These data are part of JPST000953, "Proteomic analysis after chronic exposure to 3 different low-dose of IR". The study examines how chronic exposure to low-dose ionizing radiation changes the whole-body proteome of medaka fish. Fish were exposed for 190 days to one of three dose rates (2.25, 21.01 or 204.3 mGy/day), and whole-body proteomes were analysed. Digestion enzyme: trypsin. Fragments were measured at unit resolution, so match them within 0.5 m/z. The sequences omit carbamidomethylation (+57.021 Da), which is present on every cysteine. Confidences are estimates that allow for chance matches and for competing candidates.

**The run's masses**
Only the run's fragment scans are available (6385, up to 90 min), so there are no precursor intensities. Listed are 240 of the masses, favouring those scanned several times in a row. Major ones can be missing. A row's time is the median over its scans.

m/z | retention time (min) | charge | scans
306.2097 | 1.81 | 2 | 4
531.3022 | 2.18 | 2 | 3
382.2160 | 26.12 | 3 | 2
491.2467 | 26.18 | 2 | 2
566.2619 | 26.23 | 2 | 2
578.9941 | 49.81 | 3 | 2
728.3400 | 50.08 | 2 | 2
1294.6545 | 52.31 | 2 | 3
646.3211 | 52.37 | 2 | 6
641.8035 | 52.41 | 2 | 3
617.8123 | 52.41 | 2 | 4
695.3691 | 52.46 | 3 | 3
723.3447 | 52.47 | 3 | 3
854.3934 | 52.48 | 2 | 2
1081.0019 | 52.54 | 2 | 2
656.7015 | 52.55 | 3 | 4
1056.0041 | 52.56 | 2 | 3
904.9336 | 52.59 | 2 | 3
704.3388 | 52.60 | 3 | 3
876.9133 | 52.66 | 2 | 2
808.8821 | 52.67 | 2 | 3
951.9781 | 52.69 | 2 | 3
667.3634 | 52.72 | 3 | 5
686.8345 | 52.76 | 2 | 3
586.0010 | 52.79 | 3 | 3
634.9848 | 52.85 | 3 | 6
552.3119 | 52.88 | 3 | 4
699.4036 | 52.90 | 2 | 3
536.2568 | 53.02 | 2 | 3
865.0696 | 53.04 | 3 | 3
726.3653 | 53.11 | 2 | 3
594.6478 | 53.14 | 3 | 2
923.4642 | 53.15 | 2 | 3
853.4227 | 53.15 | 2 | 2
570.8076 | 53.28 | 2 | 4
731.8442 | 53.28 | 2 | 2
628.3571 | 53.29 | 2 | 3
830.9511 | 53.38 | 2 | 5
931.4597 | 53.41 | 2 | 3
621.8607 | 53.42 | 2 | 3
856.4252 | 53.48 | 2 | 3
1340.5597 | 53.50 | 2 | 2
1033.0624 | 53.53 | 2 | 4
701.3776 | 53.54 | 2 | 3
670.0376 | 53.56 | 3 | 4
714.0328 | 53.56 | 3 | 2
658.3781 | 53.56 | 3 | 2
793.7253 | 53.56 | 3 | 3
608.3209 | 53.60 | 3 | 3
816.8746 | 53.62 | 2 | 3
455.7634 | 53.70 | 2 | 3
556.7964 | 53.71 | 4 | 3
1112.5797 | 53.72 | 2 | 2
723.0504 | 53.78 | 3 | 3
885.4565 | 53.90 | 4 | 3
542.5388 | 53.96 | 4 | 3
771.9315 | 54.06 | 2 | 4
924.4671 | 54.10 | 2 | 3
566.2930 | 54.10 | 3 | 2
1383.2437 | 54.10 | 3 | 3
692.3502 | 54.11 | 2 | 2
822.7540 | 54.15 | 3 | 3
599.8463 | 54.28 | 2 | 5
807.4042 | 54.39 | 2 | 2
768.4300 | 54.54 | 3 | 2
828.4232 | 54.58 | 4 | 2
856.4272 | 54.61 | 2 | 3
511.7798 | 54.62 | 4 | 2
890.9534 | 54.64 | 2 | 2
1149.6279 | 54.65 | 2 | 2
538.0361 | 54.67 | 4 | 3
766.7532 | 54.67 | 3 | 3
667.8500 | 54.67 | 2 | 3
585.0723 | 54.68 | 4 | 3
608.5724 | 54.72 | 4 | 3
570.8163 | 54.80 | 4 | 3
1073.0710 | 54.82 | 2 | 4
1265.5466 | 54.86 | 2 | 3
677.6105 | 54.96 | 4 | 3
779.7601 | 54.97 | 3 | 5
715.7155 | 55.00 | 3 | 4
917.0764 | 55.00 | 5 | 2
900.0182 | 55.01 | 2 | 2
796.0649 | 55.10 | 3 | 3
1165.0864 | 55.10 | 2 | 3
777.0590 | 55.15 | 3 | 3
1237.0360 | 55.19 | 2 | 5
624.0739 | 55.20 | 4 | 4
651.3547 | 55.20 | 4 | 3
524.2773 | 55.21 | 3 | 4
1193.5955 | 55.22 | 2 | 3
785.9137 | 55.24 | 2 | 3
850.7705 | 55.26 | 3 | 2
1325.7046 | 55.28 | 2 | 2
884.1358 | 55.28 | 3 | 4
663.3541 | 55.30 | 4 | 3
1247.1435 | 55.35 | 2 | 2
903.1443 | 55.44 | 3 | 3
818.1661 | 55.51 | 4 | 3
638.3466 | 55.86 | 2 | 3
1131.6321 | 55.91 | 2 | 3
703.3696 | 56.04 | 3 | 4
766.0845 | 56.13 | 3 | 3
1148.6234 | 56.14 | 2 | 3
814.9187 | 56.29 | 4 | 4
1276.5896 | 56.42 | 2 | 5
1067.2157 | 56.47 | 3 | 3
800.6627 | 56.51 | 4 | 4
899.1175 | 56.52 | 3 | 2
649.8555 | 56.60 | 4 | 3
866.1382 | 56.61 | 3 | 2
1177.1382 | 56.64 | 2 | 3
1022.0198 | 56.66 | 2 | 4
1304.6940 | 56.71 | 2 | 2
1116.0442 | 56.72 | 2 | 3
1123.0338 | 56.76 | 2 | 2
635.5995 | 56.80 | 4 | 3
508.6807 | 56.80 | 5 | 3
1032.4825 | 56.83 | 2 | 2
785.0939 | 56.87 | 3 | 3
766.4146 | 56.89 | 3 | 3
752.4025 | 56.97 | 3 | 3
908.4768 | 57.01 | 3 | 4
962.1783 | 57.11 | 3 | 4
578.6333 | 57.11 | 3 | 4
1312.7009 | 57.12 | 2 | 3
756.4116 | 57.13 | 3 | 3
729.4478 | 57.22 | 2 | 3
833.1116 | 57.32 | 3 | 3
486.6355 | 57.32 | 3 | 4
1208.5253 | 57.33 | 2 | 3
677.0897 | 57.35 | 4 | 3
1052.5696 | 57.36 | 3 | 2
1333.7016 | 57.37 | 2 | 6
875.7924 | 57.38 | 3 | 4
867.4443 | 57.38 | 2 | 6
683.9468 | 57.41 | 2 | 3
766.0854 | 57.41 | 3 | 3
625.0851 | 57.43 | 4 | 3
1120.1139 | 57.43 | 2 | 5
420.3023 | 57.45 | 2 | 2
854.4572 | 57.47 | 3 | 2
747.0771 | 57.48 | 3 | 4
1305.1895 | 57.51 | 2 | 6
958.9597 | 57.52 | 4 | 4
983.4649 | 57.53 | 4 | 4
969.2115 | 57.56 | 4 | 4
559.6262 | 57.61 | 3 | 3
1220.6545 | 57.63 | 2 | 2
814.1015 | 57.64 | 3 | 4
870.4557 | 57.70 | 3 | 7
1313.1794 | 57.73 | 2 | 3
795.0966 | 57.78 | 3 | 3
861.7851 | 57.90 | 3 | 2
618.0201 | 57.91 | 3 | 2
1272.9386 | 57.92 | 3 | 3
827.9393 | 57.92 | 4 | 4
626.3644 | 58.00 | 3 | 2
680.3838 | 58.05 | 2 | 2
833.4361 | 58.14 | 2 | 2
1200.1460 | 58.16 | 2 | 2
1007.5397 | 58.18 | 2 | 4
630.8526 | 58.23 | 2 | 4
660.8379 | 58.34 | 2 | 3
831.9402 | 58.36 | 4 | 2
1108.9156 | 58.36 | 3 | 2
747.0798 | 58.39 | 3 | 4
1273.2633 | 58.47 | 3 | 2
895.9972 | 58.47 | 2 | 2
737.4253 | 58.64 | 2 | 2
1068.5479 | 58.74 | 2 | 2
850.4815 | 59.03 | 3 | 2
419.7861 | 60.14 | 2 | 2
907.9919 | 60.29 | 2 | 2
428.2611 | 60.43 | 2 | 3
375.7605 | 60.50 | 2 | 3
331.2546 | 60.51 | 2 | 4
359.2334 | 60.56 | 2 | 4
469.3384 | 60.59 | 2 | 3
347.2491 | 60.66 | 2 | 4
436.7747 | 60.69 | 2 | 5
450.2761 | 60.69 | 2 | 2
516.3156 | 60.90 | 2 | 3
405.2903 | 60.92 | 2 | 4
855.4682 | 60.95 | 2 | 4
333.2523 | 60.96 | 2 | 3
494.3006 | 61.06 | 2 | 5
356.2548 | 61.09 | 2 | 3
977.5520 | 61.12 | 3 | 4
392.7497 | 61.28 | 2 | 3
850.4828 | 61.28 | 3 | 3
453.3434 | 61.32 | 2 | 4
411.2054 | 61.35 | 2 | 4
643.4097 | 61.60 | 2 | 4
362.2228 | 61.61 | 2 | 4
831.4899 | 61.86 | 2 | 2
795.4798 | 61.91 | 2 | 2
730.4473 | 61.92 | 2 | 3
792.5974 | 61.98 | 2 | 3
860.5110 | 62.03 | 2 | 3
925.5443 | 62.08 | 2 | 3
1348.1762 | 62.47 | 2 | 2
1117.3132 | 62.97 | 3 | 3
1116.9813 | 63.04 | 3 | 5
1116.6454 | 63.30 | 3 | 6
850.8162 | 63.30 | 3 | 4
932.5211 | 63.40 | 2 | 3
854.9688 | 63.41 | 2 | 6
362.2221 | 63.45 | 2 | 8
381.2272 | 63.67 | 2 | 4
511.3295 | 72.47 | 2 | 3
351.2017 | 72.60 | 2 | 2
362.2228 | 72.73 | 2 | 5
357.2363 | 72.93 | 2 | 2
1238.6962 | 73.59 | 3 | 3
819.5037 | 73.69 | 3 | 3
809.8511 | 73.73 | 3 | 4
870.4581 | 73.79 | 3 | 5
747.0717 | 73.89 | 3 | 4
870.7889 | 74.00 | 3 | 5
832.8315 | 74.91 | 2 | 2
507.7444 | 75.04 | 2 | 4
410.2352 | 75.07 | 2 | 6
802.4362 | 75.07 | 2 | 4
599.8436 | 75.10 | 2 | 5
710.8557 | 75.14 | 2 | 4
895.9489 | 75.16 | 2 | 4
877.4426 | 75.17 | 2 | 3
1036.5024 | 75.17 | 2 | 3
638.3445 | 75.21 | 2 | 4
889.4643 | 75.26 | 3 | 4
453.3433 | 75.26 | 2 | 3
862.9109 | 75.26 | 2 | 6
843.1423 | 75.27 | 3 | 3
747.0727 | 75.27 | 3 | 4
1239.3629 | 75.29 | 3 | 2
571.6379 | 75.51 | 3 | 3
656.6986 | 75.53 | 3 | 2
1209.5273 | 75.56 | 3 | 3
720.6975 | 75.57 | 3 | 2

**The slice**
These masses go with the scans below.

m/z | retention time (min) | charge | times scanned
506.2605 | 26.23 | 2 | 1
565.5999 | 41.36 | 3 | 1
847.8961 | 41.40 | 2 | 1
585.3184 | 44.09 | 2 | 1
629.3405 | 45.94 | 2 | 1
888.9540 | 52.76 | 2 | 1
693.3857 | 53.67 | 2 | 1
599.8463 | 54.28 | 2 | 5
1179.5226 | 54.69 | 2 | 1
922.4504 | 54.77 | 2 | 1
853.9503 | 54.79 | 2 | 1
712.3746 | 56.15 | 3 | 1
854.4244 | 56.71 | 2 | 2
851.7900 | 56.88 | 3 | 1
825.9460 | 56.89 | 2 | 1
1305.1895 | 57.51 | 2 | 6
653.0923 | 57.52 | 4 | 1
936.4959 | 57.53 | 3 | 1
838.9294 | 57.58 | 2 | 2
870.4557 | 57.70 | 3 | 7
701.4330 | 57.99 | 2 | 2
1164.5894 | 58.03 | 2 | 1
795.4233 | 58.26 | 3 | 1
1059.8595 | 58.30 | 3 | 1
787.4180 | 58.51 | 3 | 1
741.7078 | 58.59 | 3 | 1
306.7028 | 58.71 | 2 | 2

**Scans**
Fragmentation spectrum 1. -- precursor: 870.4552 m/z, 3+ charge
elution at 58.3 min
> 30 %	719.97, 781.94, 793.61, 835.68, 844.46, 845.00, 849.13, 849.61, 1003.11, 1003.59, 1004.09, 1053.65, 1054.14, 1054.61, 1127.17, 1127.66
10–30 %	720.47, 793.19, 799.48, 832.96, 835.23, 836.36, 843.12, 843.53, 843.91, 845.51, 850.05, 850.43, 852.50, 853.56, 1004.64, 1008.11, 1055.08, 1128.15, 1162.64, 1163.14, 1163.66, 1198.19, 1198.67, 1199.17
Likeliest peptide: LTAAM(ox)TPELNIPIKFEYSN(deam)GVVGK (confidence 70%)
What each peak is:
1003.11,y18++
1053.65,y19++
1127.17,y20++
719.97,y13++
1198.19,y22++
1162.64,y21++

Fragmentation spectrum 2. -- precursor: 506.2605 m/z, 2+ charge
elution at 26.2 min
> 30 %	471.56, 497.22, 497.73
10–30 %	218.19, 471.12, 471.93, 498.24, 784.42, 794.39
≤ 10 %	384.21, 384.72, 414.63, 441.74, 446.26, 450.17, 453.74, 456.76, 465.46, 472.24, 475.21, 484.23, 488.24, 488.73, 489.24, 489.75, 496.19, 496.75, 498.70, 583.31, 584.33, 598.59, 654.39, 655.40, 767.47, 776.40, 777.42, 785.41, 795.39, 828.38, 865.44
Likeliest peptide: EDLAHVEAK (confidence 99%)
What each peak is:
497.22,prec-H2O++
794.39,b7
218.19,y2
384.21,y7++
654.39,y6
583.31,y5
795.39,b7 isotope
776.40,b7-H2O
446.26,y4
767.47,y7
584.33,y5 isotope
441.74,y8++

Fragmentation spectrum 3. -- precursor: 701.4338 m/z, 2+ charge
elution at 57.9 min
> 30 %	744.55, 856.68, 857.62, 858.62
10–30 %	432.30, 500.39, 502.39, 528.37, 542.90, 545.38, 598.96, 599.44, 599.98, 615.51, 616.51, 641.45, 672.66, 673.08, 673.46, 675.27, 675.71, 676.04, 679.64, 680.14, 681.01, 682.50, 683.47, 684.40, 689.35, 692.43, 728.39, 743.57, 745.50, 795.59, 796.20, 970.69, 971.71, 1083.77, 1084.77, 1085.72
Likeliest peptide: GFLNILQ(deam)LNIKK (confidence 70%); alternatively GFLNILQLN(deam)IKK (confidence 20%)
What each peak is for the leading candidate:
857.62,y7
858.62,y7 isotope
744.55,y6
599.44,y10++
1084.77,y9
970.69,y8
673.08,y11++
615.51,y5
545.38,b5
528.37,b5-NH3
1085.72,y9 isotope
692.43,prec-H2O++
502.39,y4
542.90,y9++
745.50,y6 isotope
971.71,y8 isotope
641.45,b6-NH3
432.30,b4

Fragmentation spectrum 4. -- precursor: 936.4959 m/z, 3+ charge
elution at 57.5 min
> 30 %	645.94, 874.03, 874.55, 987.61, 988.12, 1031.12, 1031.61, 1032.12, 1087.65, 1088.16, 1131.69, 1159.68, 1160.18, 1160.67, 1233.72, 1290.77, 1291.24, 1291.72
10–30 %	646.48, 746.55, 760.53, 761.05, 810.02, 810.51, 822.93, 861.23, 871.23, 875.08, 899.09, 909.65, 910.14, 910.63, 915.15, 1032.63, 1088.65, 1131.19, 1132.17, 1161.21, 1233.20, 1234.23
Likeliest peptide: LLDFGSLSNLQVTQPTVGM(ox)NFKQPR at M+1 (confidence 50%); alternatively LLDFGSLSN(deam)LQVTQPTVGM(ox)NFKQPR (confidence 15%); alternatively LLDFGSLSNLQVTQPTVGM(ox)N(deam)FKQPR (confidence 10%)
Either deamidation, or the instrument picked a heavier isotope.
What each peak is for the leading candidate:
1031.12,y18++
1159.68,y21++
1290.77,y11 or y23++
874.03,y15++
987.61,y17++
1087.65,y19++
645.94,y11++
760.53,y13++
1131.19,y20++ or b21-H2O++
1233.20,y22++
810.02,y14++
746.55,b7

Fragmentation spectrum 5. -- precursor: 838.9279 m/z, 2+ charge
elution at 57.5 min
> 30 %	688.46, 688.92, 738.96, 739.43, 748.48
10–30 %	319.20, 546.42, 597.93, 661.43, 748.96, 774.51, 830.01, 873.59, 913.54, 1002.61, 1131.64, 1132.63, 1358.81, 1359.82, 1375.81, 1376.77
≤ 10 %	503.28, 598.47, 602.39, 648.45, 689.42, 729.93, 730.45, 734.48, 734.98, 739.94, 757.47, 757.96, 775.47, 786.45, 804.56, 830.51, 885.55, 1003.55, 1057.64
Likeliest peptide: SLTPFEEVIDKVHY (confidence 99%)
What each peak is:
688.46,y11++
738.96,y12++
748.48,b13++
1375.81,y11
1358.81,b12
546.42,y4 or b5
1376.77,y11 isotope
1131.64,y9 or b10
774.51,y6
661.43,y5
1002.61,y8
319.20,y2
1359.82,b12 isotope
873.59,y7
830.01,prec-H2O++
757.47,y6-NH3
729.93,y12-H2O++
804.56,b7
786.45,b7-H2O
885.55,b8-H2O
1003.55,y8 isotope
775.47,y6 isotope

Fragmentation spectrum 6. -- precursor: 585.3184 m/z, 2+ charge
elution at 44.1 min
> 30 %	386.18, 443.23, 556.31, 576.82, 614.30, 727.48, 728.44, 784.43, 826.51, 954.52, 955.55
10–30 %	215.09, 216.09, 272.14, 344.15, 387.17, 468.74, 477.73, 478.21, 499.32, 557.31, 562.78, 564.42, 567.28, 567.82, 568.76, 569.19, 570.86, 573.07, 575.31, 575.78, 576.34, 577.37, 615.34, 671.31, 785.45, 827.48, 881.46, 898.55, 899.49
Likeliest peptide: SQQVLDINPR (confidence 99%)
What each peak is:
727.48,y6
954.52,y8
386.18,y3
955.55,y8 isotope
614.30,y5
826.51,y7
784.43,b7
728.44,y6 isotope
443.23,b4
556.31,b5
272.14,y2
499.32,y4
344.15,b3
827.48,y7 isotope
477.73,y8++
785.45,b7 isotope
615.34,y5 isotope
576.34,prec-H2O++
898.55,b8
671.31,b6
387.17,y3 isotope
216.09,b2
881.46,b8-NH3
899.49,b8 isotope

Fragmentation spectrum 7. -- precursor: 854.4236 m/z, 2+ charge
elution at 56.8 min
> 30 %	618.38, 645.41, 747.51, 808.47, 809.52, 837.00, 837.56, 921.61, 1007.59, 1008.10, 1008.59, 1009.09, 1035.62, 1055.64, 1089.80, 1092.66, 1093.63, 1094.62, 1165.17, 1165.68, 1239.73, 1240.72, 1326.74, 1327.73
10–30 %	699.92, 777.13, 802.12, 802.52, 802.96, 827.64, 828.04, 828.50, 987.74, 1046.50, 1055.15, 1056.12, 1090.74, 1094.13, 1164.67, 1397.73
Likeliest peptide: YFASFGNLYNAEAIK (confidence 99%)
What each peak is:
1092.66,y10
808.47,y7
1093.63,y10 isotope
1239.73,y11
809.52,y7 isotope
645.41,y6
1240.72,y11 isotope
921.61,y8
1326.74,y12
1035.62,y9
1327.73,y12 isotope
1397.73,y13
1046.50,b9-NH3

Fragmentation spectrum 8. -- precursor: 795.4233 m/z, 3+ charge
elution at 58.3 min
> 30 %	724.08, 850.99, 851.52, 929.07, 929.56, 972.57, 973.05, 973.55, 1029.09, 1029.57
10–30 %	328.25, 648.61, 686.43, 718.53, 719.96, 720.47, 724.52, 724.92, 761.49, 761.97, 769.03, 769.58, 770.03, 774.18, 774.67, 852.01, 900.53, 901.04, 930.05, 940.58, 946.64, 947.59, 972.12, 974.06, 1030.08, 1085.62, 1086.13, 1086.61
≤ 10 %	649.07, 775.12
Likeliest peptide: TLLLSGVN(deam)FHHAM(ox)PVLFSEVR (confidence 55%)
What each peak is:
972.57,y17++
850.99,y14++
929.07,y16++
724.08,y19+++
1029.09,y18++
1085.62,y19++
946.64,y8 or b9
719.96,y12++ or b13++
900.53,y15++
686.43,y18+++
761.97,y20+++
328.25,b3

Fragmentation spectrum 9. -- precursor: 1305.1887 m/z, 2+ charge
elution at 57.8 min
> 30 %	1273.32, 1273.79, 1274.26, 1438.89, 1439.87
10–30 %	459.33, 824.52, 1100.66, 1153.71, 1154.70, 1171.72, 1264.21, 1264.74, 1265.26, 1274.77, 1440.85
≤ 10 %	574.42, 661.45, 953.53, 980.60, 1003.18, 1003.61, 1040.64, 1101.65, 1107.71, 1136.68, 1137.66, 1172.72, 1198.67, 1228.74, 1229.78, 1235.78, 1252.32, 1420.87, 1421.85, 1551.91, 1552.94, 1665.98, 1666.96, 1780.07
Likeliest peptide: LTAAM(ox)TPELNIPIKFEYSN(deam)GVVGK (confidence 95%)
What each peak is:
1438.89,y13
1439.87,y13 isotope
459.33,y5
1171.72,b11
1100.66,y10
1153.71,b11-H2O
824.52,y8
1172.72,b11 isotope
1228.74,y11
1551.91,y14
1003.18,y18++
1665.98,y15
1420.87,y13-H2O
574.42,y6
1666.96,y15 isotope
1229.78,y11 isotope
661.45,y7
1101.65,y10 isotope
1552.94,y14 isotope
953.53,y9
1040.64,b10-H2O

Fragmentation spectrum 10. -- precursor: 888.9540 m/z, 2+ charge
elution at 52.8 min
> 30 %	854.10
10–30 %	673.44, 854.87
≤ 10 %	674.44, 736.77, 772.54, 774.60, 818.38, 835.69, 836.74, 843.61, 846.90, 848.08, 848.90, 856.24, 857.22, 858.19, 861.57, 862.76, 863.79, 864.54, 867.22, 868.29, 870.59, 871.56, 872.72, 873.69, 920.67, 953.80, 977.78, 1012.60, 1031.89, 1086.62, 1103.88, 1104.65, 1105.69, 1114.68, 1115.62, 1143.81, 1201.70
Likeliest peptide: VSLEFSPSSAVPAEQTK (confidence 85%)
What each peak is:
673.44,y6
1104.65,b11
1114.68,y11
674.44,y6 isotope
1105.69,b11 isotope
1115.62,y11 isotope
1086.62,b11-H2O
772.54,y7
843.61,y8

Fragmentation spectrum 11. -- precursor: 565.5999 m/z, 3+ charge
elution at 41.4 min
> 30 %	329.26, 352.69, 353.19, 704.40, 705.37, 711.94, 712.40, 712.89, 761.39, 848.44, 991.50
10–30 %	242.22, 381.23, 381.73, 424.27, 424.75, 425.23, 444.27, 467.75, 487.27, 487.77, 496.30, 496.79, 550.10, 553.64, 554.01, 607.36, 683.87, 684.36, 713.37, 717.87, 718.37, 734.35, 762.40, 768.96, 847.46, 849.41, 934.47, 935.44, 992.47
Likeliest peptide: IFRDGEESGPYDGPR (confidence 99%)
What each peak is:
704.40,y6
712.40,b13++
352.69,y6++
705.37,y6 isotope
848.44,y8
761.39,y7
329.26,y3
991.50,b9
496.30,b9++
381.23,y7++
444.27,y4
718.37,b6
847.46,b7
607.36,y5
683.87,b12++
554.01,y10++
934.47,b8
992.47,b9 isotope
762.40,y7 isotope
487.27,b9-H2O++
849.41,y8 isotope
935.44,b8 isotope
424.27,b7++
467.75,b8++
717.87,y13++

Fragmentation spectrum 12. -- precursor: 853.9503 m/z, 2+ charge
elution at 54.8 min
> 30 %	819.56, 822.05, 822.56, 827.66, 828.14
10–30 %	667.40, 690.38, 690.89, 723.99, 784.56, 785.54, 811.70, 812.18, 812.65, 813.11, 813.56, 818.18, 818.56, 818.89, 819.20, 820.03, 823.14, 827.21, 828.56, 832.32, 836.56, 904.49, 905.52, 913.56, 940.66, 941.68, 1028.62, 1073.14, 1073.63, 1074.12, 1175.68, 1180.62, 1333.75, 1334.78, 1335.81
Likeliest peptide: FLISAFDKNTYM(ox)LK (confidence 90%)
What each peak is:
904.49,b8-H2O
913.56,y7
723.99,y12++
1333.75,y11
1175.68,y9
1028.62,y8
667.40,y11++

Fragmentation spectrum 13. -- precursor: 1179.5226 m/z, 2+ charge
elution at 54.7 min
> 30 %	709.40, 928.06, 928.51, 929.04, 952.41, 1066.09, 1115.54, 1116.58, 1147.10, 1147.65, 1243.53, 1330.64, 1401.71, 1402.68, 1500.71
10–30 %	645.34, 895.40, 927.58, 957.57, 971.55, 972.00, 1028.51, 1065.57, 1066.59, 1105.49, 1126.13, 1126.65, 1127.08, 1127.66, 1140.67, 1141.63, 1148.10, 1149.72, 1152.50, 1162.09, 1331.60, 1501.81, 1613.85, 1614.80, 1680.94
Likeliest peptide: LTDSPCALVASQYGWSGNM(ox)ER (confidence 98%)
What each peak is:
1401.71,y12
1330.64,y11
952.41,y8
1402.68,y12 isotope
1115.54,y9 or b11
1500.71,y13
709.40,y6
1243.53,y10
1028.51,b10
957.57,b9
971.55,y17++
1501.81,y13 isotope
1331.60,y11 isotope
1613.85,y14
895.40,y7
1614.80,y14 isotope

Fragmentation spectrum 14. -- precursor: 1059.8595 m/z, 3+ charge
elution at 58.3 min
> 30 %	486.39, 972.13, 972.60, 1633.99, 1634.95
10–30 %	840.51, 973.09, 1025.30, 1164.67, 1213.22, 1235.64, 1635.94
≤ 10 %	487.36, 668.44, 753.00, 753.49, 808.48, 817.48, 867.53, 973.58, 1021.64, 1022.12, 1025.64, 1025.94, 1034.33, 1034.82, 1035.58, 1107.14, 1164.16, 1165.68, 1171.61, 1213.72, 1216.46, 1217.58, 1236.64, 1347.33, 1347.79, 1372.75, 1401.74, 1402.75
Likeliest peptide: YASICQQN(deam)GLVPIVEPEILPDGDHDLQR (confidence 60%)
What each peak is:
1633.99,y14
1634.95,y14 isotope
972.13,y17++
1235.64,b11
840.51,y7
1236.64,b11 isotope
753.00,y13++
1164.16,y21++
1217.58,b11-H2O
1021.64,y18++
808.48,y14-H2O++
817.48,y14++
668.44,y5

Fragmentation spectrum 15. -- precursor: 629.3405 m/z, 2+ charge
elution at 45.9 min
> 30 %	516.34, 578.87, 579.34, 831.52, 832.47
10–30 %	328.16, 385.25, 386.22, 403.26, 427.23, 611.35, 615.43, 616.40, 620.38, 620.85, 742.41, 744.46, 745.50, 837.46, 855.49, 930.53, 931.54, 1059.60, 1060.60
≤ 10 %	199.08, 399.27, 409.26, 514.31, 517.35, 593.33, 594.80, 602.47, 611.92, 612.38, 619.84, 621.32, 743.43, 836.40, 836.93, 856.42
Likeliest peptide: TPEVSEVLQQK (confidence 99%)
What each peak is:
831.52,y7
832.47,y7 isotope
516.34,y4
578.87,y10++
930.53,y8
615.43,y5
427.23,b4
744.46,y6
1059.60,y9
931.54,y8 isotope
328.16,b3
1060.60,y9 isotope
837.46,b8-H2O
855.49,b8
620.38,prec-H2O++
742.41,b7
386.22,y3-NH3
403.26,y3
616.40,y5 isotope
385.25,y3-H2O
745.50,y6 isotope
399.27,a4
517.35,y4 isotope
856.42,b8 isotope
409.26,b4-H2O
514.31,b5
199.08,b2
743.43,b7 isotope

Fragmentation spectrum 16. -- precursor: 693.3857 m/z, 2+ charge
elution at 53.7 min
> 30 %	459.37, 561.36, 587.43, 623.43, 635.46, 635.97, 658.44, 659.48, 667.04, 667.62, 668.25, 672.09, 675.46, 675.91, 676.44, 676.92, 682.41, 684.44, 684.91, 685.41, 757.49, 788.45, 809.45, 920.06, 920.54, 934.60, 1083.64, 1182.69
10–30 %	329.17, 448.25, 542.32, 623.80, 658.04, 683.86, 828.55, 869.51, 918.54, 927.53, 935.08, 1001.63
Likeliest peptide: LSVEEAVAQGVVGK (confidence 99%)
What each peak is:
658.44,y7
1182.69,b12
684.44,prec-H2O++
659.48,y7 isotope
459.37,y5
1083.64,b11
757.49,y8
587.43,y6
828.55,y9
927.53,b9

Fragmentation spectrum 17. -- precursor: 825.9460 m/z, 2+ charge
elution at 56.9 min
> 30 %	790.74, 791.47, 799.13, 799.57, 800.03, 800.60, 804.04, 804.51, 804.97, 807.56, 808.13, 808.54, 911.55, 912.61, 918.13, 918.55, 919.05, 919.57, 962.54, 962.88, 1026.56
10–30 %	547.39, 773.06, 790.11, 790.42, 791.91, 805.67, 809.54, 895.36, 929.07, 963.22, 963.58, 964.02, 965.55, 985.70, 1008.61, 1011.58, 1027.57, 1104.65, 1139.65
Likeliest peptide: GLDIILDPLGGSDTHK (confidence 60%)
What each peak is:
911.55,y9
1026.56,y10
912.61,y9 isotope
1139.65,y11
1027.57,y10 isotope

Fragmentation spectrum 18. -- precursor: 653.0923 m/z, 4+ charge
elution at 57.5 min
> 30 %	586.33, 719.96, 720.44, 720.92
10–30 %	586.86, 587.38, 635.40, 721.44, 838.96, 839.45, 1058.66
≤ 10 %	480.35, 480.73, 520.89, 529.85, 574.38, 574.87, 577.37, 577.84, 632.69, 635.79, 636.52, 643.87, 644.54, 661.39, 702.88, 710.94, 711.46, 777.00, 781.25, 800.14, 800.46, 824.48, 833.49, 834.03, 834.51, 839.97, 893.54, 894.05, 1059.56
The same neutral mass as scan 9, in a different charge state and at about the same time. The peaks in common include scan 9's y6, y7 and y8.
Likeliest peptide: LTAAM(ox)TPELNIPIKFEYSN(deam)GVVGK (confidence 80%)
What each peak is:
719.96,y13++
586.33,b11++
1058.66,b10
480.35,y13+++
1059.56,b10 isotope
574.38,y6
833.49,y15++
661.39,y7
893.54,b16++
824.48,y8

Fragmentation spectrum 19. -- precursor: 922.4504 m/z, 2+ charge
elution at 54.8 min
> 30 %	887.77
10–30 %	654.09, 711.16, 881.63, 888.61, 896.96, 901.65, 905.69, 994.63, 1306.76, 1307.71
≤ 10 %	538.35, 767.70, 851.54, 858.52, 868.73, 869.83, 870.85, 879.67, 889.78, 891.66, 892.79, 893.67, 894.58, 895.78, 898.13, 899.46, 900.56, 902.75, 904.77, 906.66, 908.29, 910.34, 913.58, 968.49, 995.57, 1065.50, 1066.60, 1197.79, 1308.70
Likeliest peptide: FYINPGSATGAYNALER (confidence 90%)
What each peak is:
1306.76,y13
1307.71,y13 isotope
654.09,y13++
711.16,y14++
994.63,y9
893.67,y8
913.58,prec-H2O++
1065.50,y10
767.70,y15++
995.57,y9 isotope
538.35,b4
1066.60,y10 isotope

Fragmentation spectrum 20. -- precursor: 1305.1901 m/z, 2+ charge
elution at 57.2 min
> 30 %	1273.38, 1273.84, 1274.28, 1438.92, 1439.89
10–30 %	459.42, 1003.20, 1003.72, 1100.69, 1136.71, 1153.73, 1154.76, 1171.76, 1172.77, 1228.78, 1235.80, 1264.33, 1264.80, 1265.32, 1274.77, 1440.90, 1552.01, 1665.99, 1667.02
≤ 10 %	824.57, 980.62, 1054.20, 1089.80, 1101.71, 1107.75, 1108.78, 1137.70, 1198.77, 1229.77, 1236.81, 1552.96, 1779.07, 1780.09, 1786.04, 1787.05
Same precursor as scan 9. Shared peaks include that scan's y5, y8, y10, y11, y13, y14, y15 and y18++.
Likeliest peptide: LTAAM(ox)TPELNIPIKFEYSN(deam)GVVGK (confidence 85%)
What each peak is:
1438.92,y13
1439.89,y13 isotope
1171.76,b11
459.42,y5
1100.69,y10
1665.99,y15
1153.73,b11-H2O
1003.20,y18++
1228.78,y11
1172.77,b11 isotope
1552.01,y14
1667.02,y15 isotope
824.57,y8
1552.96,y14 isotope
1101.71,y10 isotope
1229.77,y11 isotope
1779.07,y16
1780.09,y16 isotope
1787.05,b16 isotope
1786.04,b16

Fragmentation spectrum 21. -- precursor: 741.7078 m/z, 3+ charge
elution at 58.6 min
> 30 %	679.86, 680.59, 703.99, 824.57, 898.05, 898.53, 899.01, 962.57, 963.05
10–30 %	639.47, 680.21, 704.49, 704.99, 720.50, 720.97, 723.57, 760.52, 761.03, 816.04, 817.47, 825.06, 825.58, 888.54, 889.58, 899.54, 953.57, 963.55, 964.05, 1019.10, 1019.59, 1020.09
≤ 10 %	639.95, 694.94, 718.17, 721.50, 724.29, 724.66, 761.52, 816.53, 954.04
Likeliest peptide: ADLEM(ox)QIEGLQDELAYLKK (confidence 90%)
What each peak is:
898.05,y15++
679.86,y17+++
962.57,y16++
680.59,b12++
703.99,y12++
824.57,y14++
760.52,y13++
1019.10,y17++
639.47,y11++
817.47,b7

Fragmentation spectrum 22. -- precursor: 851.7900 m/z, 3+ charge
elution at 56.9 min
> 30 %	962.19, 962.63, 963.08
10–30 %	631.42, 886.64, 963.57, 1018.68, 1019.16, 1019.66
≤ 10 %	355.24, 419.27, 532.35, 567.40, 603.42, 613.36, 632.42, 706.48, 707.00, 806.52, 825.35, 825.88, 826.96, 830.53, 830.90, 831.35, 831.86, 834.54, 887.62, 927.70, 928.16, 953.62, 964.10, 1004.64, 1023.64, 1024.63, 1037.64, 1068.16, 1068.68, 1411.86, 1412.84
Likeliest peptide: VN(deam)GM(ox)VIPLTSLPYQHPTASIEIR (confidence 85%)
What each peak is:
962.19,y17++
886.64,y8
631.42,b6
1018.68,y18++
1411.86,y12
887.62,y8 isotope
1412.84,y12 isotope
706.48,y12++
1023.64,y9
834.54,b15++
419.27,b4
632.42,b6 isotope
1024.63,y9 isotope
806.52,y14++
1068.16,y19++
613.36,b6-H2O

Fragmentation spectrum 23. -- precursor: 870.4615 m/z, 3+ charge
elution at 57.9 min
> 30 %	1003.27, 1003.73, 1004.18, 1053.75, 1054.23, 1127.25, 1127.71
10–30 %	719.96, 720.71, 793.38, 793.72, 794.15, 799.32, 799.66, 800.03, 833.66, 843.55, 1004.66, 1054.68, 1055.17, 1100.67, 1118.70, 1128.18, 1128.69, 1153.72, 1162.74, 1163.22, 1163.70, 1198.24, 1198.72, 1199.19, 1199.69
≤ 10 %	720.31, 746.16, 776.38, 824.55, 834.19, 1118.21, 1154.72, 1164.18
Likeliest peptide: LTAAM(ox)TPELNIPIKFEYSN(deam)GVVGK (confidence 80%)
What each peak is:
1003.27,y18++
1053.75,y19++
1127.25,y20++
1198.24,y22++
719.96,y13++
1162.74,y21++
1100.67,y10
833.66,y15++
824.55,y8 or y15-H2O++
776.38,y14++

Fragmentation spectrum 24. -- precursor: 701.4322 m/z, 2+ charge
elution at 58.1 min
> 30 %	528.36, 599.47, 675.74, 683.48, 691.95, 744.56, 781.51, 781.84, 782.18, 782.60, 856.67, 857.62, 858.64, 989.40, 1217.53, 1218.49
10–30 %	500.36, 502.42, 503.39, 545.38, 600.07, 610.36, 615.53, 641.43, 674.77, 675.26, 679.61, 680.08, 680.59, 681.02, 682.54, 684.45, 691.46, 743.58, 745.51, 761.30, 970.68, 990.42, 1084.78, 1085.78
Likeliest peptide: GFLNILQ(deam)LNIKK (confidence 85%); alternatively GFLNILQLN(deam)IKK (confidence 10%)
The doubt is over which residue is modified.
What each peak is for the leading candidate:
857.62,y7
858.64,y7 isotope
744.56,y6
528.36,b5-NH3
691.95,prec-H2O++
599.47,y10++
615.53,y5
545.38,b5
641.43,b6-NH3
1084.78,y9
970.68,y8
502.42,y4
1085.78,y9 isotope
745.51,y6 isotope

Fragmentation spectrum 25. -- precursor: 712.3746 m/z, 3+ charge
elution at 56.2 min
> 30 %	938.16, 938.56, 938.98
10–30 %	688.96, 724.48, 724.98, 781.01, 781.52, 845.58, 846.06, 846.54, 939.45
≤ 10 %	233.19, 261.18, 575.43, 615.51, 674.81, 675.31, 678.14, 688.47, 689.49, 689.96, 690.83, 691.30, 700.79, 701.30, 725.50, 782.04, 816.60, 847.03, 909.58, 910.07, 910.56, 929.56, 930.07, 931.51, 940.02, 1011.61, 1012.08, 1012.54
Likeliest peptide: LFGQEIAFANIDKPMIEQA (confidence 99%)
What each peak is:
938.16,y17++
845.58,y15++
781.01,y14++
724.48,y13++ or b13++
688.96,y12++
1011.61,y18++
688.47,b6 or y6
909.58,y16++
233.19,a2
261.18,b2
816.60,y7
575.43,b5
615.51,y11++
931.51,y8

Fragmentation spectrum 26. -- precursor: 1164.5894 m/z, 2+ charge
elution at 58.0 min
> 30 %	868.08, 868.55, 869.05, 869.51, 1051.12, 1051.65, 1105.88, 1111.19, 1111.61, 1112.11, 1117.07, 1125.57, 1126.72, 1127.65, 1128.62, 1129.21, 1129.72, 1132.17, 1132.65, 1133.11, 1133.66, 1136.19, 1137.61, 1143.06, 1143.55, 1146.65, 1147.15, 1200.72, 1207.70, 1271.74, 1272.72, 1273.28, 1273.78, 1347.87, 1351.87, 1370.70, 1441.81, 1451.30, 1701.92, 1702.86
Likeliest peptide: LPSLTNPYAVAM(ox)TSYALANEGK at M+1 (confidence 50%); alternatively LPSLTN(deam)PYAVAM(ox)TSYALANEGK (confidence 10%)
Either deamidation, or the instrument picked a heavier isotope.
What each peak is for the leading candidate:
868.55,b8-H2O
1271.74,y12
1701.92,y16
1702.86,y16 isotope
1200.72,y11
1272.72,y12 isotope
1370.70,y13
1127.65,b11
1441.81,y14

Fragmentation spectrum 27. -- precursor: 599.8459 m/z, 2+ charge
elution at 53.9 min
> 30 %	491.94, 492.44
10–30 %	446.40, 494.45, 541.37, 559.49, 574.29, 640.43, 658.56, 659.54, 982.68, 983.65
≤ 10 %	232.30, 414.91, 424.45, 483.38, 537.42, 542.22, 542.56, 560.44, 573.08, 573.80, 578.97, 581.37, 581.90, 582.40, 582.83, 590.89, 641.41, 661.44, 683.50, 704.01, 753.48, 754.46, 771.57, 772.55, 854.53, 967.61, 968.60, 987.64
Likeliest peptide: TDPNLVLTLGR (confidence 99%)
What each peak is:
491.94,y9++
658.56,y6
559.49,y5
541.37,b5
640.43,b6
982.68,y9
446.40,y4
983.65,y9 isotope
659.54,y6 isotope
753.48,b7
771.57,y7
560.44,y5 isotope
754.46,b7 isotope
967.61,b9
772.55,y7 isotope
854.53,b8
542.22,b5 isotope
232.30,y2
590.89,prec-H2O++

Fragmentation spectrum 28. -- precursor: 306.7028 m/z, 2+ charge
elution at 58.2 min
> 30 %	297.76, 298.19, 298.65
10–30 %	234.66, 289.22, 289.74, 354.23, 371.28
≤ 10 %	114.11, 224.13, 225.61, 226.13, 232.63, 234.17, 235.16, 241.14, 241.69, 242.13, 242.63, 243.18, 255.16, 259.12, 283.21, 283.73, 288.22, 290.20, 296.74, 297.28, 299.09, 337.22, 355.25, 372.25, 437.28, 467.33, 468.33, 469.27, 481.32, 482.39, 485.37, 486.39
Likeliest peptide: unknown

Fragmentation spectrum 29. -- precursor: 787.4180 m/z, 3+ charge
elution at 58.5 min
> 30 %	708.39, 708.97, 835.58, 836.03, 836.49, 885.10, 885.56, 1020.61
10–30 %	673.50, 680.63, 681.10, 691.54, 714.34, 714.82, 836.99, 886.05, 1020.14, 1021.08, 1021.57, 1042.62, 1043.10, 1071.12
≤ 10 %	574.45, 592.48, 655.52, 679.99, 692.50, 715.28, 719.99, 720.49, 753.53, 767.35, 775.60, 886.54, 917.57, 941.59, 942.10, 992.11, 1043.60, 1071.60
Likeliest peptide: YLTTLVPVDPSSGLPFPTHYR (confidence 90%)
What each peak is:
835.58,y15++
885.10,y16++
691.54,b6
1042.62,y19++
673.50,y5
592.48,b5
941.59,y17++
574.45,b5-H2O
679.99,y12++
655.52,y5-H2O
692.50,b6 isotope
917.57,y7
992.11,y18++

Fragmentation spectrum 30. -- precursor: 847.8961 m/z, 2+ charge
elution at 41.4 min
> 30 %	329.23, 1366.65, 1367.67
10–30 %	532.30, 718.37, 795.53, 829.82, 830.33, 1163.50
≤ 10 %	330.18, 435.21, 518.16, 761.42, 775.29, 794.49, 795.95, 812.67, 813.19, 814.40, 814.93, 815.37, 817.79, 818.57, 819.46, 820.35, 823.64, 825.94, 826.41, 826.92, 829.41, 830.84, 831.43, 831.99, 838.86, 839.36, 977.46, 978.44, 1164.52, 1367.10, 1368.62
The same neutral mass as scan 11, at another charge and at about the same time. Shared peaks include scan 11's b6, y3 and y7.
Likeliest peptide: IFRDGEESGPYDGPR (confidence 90%)
What each peak is:
1366.65,b12
329.23,y3
718.37,b6
830.33,b7-NH3 or y8-H2O
532.30,b4
1163.50,y11
838.86,prec-H2O++
977.46,y9
1164.52,y11 isotope
819.46,a7
829.41,b7-H2O
761.42,y7
978.44,y9 isotope

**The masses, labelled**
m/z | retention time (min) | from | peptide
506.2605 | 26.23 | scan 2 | EDLAHVEAK
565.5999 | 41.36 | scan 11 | IFRDGEESGPYDGPR
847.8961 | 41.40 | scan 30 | IFRDGEESGPYDGPR
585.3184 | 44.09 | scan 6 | SQQVLDINPR
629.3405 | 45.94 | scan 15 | TPEVSEVLQQK
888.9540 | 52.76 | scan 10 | VSLEFSPSSAVPAEQTK
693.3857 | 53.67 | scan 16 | LSVEEAVAQGVVGK
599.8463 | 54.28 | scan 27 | TDPNLVLTLGR
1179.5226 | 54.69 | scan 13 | LTDSPCALVASQYGWSGNM(ox)ER
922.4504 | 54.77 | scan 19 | FYINPGSATGAYNALER
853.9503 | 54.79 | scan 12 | FLISAFDKNTYM(ox)LK
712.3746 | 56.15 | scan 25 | LFGQEIAFANIDKPMIEQA
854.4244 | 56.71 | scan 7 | YFASFGNLYNAEAIK
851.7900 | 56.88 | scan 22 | VN(deam)GM(ox)VIPLTSLPYQHPTASIEIR
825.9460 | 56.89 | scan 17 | GLDIILDPLGGSDTHK (uncertain)
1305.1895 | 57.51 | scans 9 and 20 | LTAAM(ox)TPELNIPIKFEYSN(deam)GVVGK
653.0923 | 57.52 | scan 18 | LTAAM(ox)TPELNIPIKFEYSN(deam)GVVGK (uncertain)
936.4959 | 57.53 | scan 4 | LLDFGSLSNLQVTQPTVGM(ox)NFKQPR at M+1 (uncertain)
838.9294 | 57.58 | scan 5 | SLTPFEEVIDKVHY
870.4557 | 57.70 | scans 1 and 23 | LTAAM(ox)TPELNIPIKFEYSN(deam)GVVGK (uncertain)
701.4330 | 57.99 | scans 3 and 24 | GFLNILQ(deam)LNIKK (site uncertain)
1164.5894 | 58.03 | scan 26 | LPSLTNPYAVAM(ox)TSYALANEGK at M+1 (only a guess)
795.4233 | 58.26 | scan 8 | TLLLSGVN(deam)FHHAM(ox)PVLFSEVR (uncertain)
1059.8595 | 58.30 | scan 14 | YASICQQN(deam)GLVPIVEPEILPDGDHDLQR (uncertain)
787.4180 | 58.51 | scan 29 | YLTTLVPVDPSSGLPFPTHYR
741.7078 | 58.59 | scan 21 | ADLEM(ox)QIEGLQDELAYLKK
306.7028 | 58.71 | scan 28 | not assigned